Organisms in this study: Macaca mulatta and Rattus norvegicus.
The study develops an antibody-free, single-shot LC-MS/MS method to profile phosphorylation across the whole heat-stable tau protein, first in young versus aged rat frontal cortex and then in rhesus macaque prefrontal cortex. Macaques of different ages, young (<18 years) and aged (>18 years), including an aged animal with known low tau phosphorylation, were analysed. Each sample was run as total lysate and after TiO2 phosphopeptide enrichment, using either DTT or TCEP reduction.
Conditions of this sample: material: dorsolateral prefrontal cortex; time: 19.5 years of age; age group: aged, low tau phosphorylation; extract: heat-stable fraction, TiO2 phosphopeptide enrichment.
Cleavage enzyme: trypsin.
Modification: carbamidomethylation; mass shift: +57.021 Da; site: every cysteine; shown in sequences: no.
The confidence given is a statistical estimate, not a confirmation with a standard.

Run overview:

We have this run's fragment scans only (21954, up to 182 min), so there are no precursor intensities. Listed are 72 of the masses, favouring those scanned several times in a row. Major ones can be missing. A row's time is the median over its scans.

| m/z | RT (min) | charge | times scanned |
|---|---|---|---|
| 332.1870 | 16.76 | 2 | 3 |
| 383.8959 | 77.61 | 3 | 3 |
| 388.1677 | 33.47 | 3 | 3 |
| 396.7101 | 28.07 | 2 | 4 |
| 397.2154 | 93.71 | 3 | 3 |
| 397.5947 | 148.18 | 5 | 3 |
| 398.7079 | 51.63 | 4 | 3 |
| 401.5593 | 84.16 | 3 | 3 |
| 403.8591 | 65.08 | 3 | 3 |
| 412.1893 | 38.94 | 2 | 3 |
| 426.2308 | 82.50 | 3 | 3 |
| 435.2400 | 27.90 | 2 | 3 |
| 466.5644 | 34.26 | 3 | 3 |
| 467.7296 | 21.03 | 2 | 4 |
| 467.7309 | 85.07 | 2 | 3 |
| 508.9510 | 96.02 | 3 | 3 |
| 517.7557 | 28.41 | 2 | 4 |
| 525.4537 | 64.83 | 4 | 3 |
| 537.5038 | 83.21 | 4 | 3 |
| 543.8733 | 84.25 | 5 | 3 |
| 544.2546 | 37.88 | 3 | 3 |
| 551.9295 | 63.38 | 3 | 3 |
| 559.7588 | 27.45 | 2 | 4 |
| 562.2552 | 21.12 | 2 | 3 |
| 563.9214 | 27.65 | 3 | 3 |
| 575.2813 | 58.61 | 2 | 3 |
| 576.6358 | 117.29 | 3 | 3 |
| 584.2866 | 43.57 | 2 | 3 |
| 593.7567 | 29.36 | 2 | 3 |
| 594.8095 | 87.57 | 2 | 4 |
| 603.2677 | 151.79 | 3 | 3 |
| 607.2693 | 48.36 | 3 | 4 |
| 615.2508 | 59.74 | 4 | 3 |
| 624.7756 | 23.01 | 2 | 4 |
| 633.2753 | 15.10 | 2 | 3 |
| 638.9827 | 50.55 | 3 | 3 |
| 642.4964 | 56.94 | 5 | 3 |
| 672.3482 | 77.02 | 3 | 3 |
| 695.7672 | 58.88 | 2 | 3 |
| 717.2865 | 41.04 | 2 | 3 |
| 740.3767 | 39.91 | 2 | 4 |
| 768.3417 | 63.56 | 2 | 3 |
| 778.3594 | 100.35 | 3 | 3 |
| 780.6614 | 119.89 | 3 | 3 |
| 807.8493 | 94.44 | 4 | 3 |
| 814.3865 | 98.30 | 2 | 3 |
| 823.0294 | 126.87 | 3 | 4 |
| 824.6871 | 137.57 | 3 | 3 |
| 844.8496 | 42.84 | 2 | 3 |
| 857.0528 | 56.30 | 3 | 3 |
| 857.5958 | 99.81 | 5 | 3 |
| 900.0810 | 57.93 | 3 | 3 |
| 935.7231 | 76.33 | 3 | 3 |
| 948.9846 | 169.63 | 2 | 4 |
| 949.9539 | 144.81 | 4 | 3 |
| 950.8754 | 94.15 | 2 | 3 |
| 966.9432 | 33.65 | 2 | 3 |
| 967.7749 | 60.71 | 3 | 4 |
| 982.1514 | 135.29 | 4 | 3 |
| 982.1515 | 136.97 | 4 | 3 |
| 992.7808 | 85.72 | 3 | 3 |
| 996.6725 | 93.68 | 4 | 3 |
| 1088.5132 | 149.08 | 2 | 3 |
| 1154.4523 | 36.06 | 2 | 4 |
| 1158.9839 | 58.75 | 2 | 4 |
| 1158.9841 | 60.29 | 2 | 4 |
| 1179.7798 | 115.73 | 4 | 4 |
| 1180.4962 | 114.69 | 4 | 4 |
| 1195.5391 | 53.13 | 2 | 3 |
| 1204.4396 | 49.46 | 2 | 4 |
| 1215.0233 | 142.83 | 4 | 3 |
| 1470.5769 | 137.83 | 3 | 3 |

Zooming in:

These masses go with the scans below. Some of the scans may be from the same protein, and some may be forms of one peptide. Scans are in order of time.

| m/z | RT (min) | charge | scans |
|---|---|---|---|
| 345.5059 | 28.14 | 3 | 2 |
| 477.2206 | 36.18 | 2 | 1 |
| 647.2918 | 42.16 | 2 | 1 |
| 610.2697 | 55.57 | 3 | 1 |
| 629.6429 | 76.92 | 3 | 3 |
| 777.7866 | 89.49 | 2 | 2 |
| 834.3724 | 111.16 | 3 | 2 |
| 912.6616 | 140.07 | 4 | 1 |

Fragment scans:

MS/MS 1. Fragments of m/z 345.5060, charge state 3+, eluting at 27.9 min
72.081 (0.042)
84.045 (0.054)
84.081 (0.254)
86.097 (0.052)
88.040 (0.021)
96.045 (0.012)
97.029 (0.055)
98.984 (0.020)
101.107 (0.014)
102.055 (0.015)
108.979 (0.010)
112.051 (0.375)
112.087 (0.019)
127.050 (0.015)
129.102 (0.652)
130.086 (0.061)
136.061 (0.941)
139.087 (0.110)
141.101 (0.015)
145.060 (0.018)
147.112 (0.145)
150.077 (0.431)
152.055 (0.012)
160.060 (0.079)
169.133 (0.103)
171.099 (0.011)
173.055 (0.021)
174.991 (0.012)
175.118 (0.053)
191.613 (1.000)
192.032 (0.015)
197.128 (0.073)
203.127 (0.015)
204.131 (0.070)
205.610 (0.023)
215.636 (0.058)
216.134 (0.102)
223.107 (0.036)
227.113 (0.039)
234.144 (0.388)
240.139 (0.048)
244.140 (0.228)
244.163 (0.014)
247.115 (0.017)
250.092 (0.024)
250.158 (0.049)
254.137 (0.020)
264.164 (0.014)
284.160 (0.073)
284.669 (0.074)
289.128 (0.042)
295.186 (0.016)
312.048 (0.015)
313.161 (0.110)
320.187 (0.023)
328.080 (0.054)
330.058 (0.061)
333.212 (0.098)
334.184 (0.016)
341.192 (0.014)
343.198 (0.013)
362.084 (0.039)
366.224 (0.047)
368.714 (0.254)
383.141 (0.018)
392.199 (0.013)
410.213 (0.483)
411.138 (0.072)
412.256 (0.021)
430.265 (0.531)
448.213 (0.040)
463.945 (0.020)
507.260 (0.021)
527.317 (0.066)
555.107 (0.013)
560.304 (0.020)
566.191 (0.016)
Ranking:
1) SRS(ph)PPPVSK 0.99
From: Serine/arginine-rich splicing factor 2 (Srsf2, Q6PDU1, Rattus norvegicus)
Annotation:
* 72.081 = imm(V)
* 84.081 = imm(K-NH3)
* 101.107 = imm(K)
* 112.087 = imm(R-NH3)
* 129.102 = y_1-H2O
* 130.086 = y_1-NH3
* 147.112 = y_1
* 205.610 = b_4-H3PO4²⁺
* 215.636 = y_4²⁺
* 216.134 = y_2-H2O
* 227.113 = b_2-NH3
* 234.144 = y_2
* 244.140 = b_2
* 254.137 = b_5-H3PO4²⁺
* 264.164 = y_5²⁺
* 284.160 = int(PVS)
* 313.161 = b_3-H3PO4
* 333.212 = y_3
* 383.141 = a_3
* 410.213 = b_4-H3PO4
* 411.138 = b_3
* 412.256 = y_4-H2O
* 430.265 = y_4
* 527.317 = y_5

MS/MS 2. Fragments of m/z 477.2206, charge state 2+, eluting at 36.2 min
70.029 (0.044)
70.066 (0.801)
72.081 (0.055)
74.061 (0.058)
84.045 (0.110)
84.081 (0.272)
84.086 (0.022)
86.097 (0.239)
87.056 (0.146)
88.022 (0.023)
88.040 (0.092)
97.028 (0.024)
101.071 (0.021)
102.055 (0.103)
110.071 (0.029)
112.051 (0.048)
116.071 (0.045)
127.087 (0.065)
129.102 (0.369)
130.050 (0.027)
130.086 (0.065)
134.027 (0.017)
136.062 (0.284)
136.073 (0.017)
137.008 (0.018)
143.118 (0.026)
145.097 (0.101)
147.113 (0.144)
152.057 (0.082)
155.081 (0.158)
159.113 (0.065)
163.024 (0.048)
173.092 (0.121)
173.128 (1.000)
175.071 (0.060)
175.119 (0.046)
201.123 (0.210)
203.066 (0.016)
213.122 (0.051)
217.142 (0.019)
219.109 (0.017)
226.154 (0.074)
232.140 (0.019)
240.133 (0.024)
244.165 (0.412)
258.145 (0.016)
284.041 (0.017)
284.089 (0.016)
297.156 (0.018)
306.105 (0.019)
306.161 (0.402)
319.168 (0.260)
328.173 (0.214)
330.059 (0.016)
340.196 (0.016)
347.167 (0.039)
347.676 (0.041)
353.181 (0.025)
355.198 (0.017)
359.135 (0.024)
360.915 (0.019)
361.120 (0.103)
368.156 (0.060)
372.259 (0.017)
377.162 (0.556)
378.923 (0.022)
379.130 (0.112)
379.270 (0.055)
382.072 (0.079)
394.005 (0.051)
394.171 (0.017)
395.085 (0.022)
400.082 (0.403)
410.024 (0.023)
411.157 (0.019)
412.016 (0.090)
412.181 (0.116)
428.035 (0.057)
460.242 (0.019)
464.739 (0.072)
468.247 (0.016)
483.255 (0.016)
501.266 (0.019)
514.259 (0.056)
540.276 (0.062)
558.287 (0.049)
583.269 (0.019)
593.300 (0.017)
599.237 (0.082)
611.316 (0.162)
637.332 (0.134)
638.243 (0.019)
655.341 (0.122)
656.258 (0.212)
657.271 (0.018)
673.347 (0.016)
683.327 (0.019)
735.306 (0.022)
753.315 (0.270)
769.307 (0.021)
Ranking:
1) SLPGSTS(ph)PK 0.70
2) SLPGS(ph)TSPK 0.20
3) SLPGST(ph)SPK 0.10
From: Potassium voltage-gated channel subfamily B member 1 (KCNB1, F7HS63)
Annotation (best match):
* 70.066 = imm(P)
* 74.061 = imm(T)
* 84.081 = imm(K-NH3)
* 86.097 = imm(L/I)
* 127.087 = int(PG-CO)
* 129.102 = y_1-H2O
* 130.086 = y_1-NH3
* 147.113 = y_1
* 155.081 = int(PG)
* 173.128 = a_2
* 201.123 = b_2
* 226.154 = y_2-H2O
* 244.165 = y_2
* 328.173 = y_7-H3PO4²⁺
* 355.198 = b_4
* 368.156 = y_7-H2O²⁺
* 377.162 = y_7²⁺
* 501.266 = y_5-H3PO4
* 558.287 = y_6-H3PO4
* 599.237 = y_5
* 655.341 = y_7-H3PO4
* 656.258 = y_6
* 735.306 = y_7-H2O
* 753.315 = y_7

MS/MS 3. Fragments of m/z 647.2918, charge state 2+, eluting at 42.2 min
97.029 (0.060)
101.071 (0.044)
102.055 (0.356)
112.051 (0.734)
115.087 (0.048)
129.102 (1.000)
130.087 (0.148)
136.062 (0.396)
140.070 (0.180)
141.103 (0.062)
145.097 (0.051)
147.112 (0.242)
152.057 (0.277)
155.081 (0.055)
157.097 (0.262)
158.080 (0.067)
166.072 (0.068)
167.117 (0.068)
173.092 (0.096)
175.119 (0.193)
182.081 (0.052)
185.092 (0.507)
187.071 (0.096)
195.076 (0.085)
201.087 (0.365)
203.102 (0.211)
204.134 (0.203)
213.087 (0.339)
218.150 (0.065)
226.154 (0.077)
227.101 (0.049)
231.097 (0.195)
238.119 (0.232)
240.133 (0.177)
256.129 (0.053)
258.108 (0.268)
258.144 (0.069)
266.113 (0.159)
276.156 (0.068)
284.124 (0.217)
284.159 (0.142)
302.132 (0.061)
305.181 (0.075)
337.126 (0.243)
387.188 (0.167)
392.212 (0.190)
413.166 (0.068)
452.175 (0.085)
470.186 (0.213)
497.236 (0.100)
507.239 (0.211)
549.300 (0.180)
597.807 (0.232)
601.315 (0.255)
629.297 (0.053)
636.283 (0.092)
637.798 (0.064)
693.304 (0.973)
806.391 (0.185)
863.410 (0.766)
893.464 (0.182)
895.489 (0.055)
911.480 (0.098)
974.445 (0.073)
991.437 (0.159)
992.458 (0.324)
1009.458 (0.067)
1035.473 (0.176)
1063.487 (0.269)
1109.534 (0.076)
Ranking:
1) ETAEGLGEDSTGK 0.99
From: CRACD like (CRACDL, A0A1D5Q703)
Annotation:
* 102.055 = a_1
* 129.102 = y_1-H2O
* 130.087 = y_1-NH3
* 147.112 = y_1
* 203.102 = a_2
* 204.134 = y_2
* 213.087 = b_2-H2O
* 231.097 = b_2
* 258.108 = int(AEG)
* 284.124 = b_3-H2O
* 302.132 = b_3
* 305.181 = y_3
* 392.212 = y_4
* 413.166 = b_4-H2O
* 470.186 = b_5-H2O
* 507.239 = y_5
* 636.283 = y_6
* 693.304 = y_7
* 806.391 = y_8
* 863.410 = y_9
* 974.445 = y_10-H2O
* 992.458 = y_10
* 1063.487 = y_11

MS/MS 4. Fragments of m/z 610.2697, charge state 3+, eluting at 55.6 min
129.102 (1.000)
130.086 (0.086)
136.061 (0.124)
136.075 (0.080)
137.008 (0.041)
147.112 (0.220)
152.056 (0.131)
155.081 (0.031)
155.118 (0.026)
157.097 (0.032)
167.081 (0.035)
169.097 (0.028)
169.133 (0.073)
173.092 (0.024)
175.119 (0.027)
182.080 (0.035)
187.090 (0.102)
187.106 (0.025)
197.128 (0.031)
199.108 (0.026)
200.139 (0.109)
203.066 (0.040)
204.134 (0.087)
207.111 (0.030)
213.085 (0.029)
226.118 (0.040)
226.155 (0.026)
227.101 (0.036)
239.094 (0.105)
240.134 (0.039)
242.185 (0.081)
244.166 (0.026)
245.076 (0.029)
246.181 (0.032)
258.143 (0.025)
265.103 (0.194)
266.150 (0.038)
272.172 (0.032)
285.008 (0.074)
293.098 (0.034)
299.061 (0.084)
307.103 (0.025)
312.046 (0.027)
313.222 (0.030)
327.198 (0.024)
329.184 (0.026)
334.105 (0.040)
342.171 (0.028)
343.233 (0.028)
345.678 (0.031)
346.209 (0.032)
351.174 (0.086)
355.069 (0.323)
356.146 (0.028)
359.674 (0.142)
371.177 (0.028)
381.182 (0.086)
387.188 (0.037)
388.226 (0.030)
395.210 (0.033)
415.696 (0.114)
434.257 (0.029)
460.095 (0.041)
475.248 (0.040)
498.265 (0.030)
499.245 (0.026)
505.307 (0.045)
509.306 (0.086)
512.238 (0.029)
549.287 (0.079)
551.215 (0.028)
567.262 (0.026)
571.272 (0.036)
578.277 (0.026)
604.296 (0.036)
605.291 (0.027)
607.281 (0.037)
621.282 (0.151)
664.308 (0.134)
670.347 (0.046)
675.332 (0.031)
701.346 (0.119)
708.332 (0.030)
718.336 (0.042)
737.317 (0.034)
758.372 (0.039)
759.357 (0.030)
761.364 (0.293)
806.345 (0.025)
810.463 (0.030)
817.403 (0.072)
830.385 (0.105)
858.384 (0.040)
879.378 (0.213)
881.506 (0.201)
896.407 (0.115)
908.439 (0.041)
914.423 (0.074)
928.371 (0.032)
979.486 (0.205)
Ranking:
1) FSKEEPVS(ph)SGPEEAAGK 0.55
2) FSKEEPVSS(ph)GPEEAAGK 0.45
From: Nucleolar protein 56 (NOP56, F6R553)
Annotation (best match):
* 129.102 = y_1-H2O
* 130.086 = y_1-NH3
* 147.112 = y_1
* 187.106 = y_2-NH3
* 204.134 = y_2
* 207.111 = a_2
* 258.143 = y_3-NH3
* 329.184 = y_4-NH3
* 342.171 = y_7-H2O²⁺
* 346.209 = y_4
* 351.174 = y_7²⁺
* 359.674 = b_6²⁺
* 371.177 = y_8-NH3²⁺
* 475.248 = y_5
* 604.296 = y_6
* 621.282 = b_5
* 701.346 = y_7
* 718.336 = b_6
* 758.372 = y_8
* 817.403 = b_7
* 914.423 = y_10-H3PO4

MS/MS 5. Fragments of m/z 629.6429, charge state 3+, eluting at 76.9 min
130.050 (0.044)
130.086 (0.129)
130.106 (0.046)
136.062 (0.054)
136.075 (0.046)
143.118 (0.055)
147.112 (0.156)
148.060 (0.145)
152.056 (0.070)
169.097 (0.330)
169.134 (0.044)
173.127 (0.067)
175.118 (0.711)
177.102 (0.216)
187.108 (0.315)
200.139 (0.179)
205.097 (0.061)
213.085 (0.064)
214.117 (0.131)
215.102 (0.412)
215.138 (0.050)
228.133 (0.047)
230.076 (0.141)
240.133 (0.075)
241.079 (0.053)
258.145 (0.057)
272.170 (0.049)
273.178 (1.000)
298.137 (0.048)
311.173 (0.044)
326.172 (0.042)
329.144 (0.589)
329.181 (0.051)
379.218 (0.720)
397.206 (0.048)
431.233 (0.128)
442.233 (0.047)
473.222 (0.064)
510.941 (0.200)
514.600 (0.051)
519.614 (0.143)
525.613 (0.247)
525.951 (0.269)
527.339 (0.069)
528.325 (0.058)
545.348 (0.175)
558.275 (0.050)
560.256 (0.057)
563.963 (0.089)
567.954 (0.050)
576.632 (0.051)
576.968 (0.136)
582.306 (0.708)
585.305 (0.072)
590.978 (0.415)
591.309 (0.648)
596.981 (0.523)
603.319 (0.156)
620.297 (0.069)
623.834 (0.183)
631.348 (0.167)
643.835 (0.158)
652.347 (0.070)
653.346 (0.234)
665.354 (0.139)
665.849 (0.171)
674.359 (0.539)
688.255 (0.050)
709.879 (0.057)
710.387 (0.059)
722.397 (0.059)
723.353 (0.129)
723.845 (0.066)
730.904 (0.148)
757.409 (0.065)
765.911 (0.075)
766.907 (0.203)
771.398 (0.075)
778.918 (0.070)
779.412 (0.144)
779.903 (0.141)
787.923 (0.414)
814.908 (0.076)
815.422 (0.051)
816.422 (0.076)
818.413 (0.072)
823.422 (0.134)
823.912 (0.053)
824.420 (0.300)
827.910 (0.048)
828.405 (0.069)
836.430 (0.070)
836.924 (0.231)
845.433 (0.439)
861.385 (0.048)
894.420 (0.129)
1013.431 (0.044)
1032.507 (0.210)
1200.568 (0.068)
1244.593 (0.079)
Ranking:
1) VDNLTYRTS(ph)PDTLRR 0.90
2) VDNLTYRT(ph)SPDTLRR 0.05
From: Serine/arginine-rich splicing factor 2 (Srsf2, Q6PDU1, Rattus norvegicus)
Annotation (best match):
* 136.075 = imm(Y)
* 175.118 = y_1
* 187.108 = a_2
* 200.139 = int(NL-CO)
* 213.085 = int(PD)
* 215.102 = b_2
* 215.138 = int(LT)
* 228.133 = int(NL)
* 230.076 = int(DN)
* 273.178 = y_4²⁺
* 311.173 = int(NLT-H2O)
* 329.144 = b_3
* 329.181 = int(NLT)
* 379.218 = y_6²⁺
* 442.233 = b_4
* 527.339 = y_4-H2O
* 528.325 = y_4-NH3
* 545.348 = y_4
* 558.275 = y_13³⁺
* 596.981 = precursor-H3PO4³⁺
* 623.834 = y_10-H3PO4²⁺
* 674.359 = y_11-H3PO4²⁺
* 723.353 = y_11²⁺
* 730.904 = y_12-H3PO4²⁺
* 787.923 = y_13-H3PO4²⁺
* 827.910 = y_13-H2O²⁺
* 828.405 = y_13-NH3²⁺
* 845.433 = y_14-H3PO4²⁺
* 894.420 = y_14²⁺
* 1032.507 = b_9-H3PO4
* 1244.593 = b_11-H3PO4

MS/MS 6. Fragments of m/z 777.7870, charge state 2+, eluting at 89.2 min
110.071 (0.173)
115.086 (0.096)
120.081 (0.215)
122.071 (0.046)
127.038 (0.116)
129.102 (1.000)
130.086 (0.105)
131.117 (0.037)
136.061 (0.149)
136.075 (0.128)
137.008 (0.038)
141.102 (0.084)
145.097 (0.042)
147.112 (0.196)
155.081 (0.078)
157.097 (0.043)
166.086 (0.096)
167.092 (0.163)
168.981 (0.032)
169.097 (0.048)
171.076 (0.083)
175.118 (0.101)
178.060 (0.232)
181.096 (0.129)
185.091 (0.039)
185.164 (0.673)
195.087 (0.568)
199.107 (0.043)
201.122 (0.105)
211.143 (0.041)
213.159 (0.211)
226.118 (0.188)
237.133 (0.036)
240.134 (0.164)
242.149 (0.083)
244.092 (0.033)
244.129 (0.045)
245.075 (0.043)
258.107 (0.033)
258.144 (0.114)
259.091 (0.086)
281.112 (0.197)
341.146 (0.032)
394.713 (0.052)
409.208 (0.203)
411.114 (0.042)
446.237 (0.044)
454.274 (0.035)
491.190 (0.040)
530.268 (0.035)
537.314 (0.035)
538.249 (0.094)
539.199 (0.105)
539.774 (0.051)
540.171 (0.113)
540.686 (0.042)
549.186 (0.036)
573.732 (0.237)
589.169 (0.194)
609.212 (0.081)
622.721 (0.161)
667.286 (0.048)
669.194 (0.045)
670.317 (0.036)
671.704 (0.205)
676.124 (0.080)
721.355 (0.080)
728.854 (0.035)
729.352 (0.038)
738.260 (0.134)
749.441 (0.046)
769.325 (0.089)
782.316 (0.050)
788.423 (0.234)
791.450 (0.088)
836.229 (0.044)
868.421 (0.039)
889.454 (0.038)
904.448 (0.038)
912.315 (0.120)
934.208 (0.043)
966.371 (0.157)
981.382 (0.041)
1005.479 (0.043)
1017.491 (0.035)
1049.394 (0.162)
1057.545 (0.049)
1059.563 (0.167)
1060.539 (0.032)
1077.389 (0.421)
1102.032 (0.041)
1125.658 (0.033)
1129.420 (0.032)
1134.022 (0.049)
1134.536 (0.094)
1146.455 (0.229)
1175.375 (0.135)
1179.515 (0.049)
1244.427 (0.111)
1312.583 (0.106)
Ranking:
1) VLPT(ph)S(ph)DDEEKDF 0.99
From: SRA stem-loop-interacting RNA-binding protein, mitochondrial (SLIRP, G7MYX2)
Annotation:
* 120.081 = imm(F)
* 166.086 = y_1
* 185.164 = a_2
* 213.159 = b_2
* 281.112 = y_2
* 409.208 = y_3
* 538.249 = y_4
* 622.721 = y_10-H3PO4²⁺
* 667.286 = y_5
* 671.704 = y_10²⁺
* 676.124 = int(PT(ph)S(ph)DD)
* 782.316 = y_6
* 966.371 = y_8-H3PO4
* 1244.427 = y_10-H3PO4

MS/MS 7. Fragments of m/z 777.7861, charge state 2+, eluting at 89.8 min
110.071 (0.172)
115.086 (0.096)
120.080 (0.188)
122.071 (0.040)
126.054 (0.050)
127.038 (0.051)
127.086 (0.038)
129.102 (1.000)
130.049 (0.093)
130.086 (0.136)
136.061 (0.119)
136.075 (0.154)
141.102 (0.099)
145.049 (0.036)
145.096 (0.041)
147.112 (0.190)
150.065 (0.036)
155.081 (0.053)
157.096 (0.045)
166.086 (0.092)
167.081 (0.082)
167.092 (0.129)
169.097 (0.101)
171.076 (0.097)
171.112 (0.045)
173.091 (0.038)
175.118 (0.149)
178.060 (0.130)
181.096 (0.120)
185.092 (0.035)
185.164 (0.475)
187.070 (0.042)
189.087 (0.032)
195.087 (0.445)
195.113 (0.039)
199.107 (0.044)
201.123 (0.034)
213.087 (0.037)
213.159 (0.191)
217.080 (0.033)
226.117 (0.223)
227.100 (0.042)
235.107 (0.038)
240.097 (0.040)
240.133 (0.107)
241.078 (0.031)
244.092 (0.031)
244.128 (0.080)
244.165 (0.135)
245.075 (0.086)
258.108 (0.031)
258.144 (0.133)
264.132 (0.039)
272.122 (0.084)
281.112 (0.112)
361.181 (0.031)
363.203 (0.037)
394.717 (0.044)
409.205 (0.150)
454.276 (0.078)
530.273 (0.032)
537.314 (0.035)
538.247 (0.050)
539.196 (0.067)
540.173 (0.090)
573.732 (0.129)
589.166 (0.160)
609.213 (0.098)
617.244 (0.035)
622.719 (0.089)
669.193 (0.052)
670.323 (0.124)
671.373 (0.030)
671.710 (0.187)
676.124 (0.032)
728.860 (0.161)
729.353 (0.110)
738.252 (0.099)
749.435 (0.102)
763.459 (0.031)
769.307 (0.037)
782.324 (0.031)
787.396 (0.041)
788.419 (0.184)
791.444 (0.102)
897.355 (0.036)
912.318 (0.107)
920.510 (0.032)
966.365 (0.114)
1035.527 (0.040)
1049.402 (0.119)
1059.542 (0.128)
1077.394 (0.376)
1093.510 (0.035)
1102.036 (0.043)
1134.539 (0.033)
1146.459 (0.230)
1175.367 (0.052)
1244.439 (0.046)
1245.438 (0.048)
The same precursor as scan 6. The peaks in common include that scan's b_2, y_1, y_2, y_3, y_4, y_6 and y_10²⁺.
Ranking:
1) VLPT(ph)S(ph)DDEEKDF 0.99
From: SRA stem-loop-interacting RNA-binding protein, mitochondrial (SLIRP, G7MYX2)
Annotation:
* 120.080 = imm(F)
* 166.086 = y_1
* 185.164 = a_2
* 213.159 = b_2
* 281.112 = y_2
* 409.205 = y_3
* 538.247 = y_4
* 622.719 = y_10-H3PO4²⁺
* 671.710 = y_10²⁺
* 782.324 = y_6
* 897.355 = y_7
* 966.365 = y_8-H3PO4
* 1244.439 = y_10-H3PO4
* 1245.438 = y_10-H3PO4 iso1

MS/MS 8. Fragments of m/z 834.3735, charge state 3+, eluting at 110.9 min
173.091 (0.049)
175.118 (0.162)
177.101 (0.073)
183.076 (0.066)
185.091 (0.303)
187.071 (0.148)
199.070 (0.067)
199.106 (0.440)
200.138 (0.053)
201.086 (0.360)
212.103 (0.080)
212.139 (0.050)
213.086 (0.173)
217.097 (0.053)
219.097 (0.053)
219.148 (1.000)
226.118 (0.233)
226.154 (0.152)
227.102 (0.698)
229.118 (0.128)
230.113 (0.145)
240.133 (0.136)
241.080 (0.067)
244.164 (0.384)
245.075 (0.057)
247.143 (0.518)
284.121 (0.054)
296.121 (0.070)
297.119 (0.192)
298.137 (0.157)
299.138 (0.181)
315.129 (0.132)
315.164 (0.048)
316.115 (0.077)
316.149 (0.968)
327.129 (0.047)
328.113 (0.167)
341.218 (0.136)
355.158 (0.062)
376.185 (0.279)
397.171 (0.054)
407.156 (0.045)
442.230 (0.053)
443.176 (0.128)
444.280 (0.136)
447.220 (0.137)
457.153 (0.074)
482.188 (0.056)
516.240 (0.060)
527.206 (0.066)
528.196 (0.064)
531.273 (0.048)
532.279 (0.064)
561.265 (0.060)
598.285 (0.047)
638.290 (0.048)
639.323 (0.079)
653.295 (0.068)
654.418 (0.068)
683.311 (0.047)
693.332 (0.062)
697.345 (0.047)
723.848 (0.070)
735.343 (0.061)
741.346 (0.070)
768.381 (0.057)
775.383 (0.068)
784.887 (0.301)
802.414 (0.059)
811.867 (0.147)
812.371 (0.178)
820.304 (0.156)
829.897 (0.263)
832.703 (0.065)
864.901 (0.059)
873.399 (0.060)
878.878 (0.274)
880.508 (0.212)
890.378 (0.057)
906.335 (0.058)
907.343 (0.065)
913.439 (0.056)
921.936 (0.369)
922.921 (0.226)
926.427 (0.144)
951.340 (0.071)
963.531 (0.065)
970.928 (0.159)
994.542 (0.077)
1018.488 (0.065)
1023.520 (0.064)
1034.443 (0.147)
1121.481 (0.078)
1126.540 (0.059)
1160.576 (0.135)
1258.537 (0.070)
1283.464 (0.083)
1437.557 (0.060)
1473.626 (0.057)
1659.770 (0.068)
Ranking:
1) FVEANPSPDASQHSSFFIES(ph)PK 0.95
From: Potassium voltage-gated channel subfamily B member 1 (KCNB1, F7HS63)
Annotation:
* 219.148 = a_2
* 226.154 = y_2-H2O
* 244.164 = y_2
* 247.143 = b_2
* 284.121 = int(PDA)
* 297.119 = int(EAN-H2O)
* 315.129 = int(EAN)
* 376.185 = b_3
* 397.171 = int(PSPD)
* 442.230 = y_4-H3PO4
* 447.220 = b_4
* 561.265 = b_5
* 653.295 = y_5
* 723.848 = y_13-H3PO4²⁺
* 829.897 = y_15-H3PO4²⁺
* 873.399 = y_16-H3PO4²⁺
* 878.878 = y_15²⁺
* 921.936 = y_17-H3PO4²⁺
* 970.928 = y_17²⁺
* 1023.520 = y_9-H3PO4
* 1034.443 = y_8
* 1121.481 = y_9
* 1160.576 = y_10-H3PO4
* 1258.537 = y_10
* 1473.626 = y_12

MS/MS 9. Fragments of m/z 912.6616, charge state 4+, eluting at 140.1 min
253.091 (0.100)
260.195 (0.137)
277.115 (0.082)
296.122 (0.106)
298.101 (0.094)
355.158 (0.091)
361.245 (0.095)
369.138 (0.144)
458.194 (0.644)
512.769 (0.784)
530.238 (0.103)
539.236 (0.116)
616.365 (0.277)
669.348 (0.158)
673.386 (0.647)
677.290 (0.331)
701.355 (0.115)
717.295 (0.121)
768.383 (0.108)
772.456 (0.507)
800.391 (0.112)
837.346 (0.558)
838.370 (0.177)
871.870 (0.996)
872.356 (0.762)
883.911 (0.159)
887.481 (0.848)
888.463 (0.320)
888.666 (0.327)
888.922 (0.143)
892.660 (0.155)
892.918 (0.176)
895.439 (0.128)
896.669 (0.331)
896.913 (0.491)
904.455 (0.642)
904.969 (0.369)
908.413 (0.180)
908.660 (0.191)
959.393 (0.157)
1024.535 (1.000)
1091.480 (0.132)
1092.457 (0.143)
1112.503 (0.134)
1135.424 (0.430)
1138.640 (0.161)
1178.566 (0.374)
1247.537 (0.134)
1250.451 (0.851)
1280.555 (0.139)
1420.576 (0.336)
Ranking:
1) RGEDAGMSSEDDGLPRS(ph)PPEM(ox)SLLHDVGPGTTIK 0.90
From: CRACD like (CRACDL, A0A1D5Q703)
Annotation:
* 253.091 = int(HD)
* 260.195 = y_2
* 361.245 = y_3
* 458.194 = b_4
* 512.769 = y_10²⁺
* 616.365 = y_6
* 673.386 = y_7
* 717.295 = b_7
* 772.456 = y_8
* 837.346 = b_16²⁺
* 871.870 = b_17-H3PO4²⁺
* 887.481 = y_9
* 895.439 = y_17-H2O²⁺
* 904.455 = y_17²⁺
* 908.413 = precursor-NH3⁴⁺
* 908.660 = precursor-NH3⁴⁺ iso1
* 959.393 = b_26³⁺
* 1024.535 = y_10
* 1135.424 = b_11
* 1250.451 = b_12
* 1420.576 = b_14

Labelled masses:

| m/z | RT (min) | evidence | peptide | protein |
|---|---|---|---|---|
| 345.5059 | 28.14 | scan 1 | SRS(ph)PPPVSK | Srsf2 |
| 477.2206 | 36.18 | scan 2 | SLPGSTS(ph)PK (site uncertain) | KCNB1 |
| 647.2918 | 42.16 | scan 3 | ETAEGLGEDSTGK | CRACDL |
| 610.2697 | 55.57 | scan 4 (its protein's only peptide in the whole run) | FSKEEPVS(ph)SGPEEAAGK (site uncertain) | NOP56 (rests on one peptide) |
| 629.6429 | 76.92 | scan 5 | VDNLTYRTS(ph)PDTLRR (site uncertain) | Srsf2 |
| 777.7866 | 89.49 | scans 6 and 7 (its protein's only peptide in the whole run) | VLPT(ph)S(ph)DDEEKDF | SLIRP (rests on one peptide) |
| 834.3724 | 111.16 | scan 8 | FVEANPSPDASQHSSFFIES(ph)PK | KCNB1 |
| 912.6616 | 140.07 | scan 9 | RGEDAGMSSEDDGLPRS(ph)PPEM(ox)SLLHDVGPGTTIK | CRACDL |

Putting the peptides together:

- Scans 1 and 5: 2 peptides of Serine/arginine-rich splicing factor 2 (Srsf2, Q6PDU1, Rattus norvegicus). These scans cover residues 18-32 and 189-197 of its 221 residues.
- Scans 2 and 8: 2 peptides of Potassium voltage-gated channel subfamily B member 1 (KCNB1, F7HS63). These scans cover residues 637-658 and 777-785 of its 858 residues.
- Scans 3 and 9: 2 peptides of CRACD like (CRACDL, A0A1D5Q703). These scans cover residues 41-53 and 175-208 of its 1055 residues.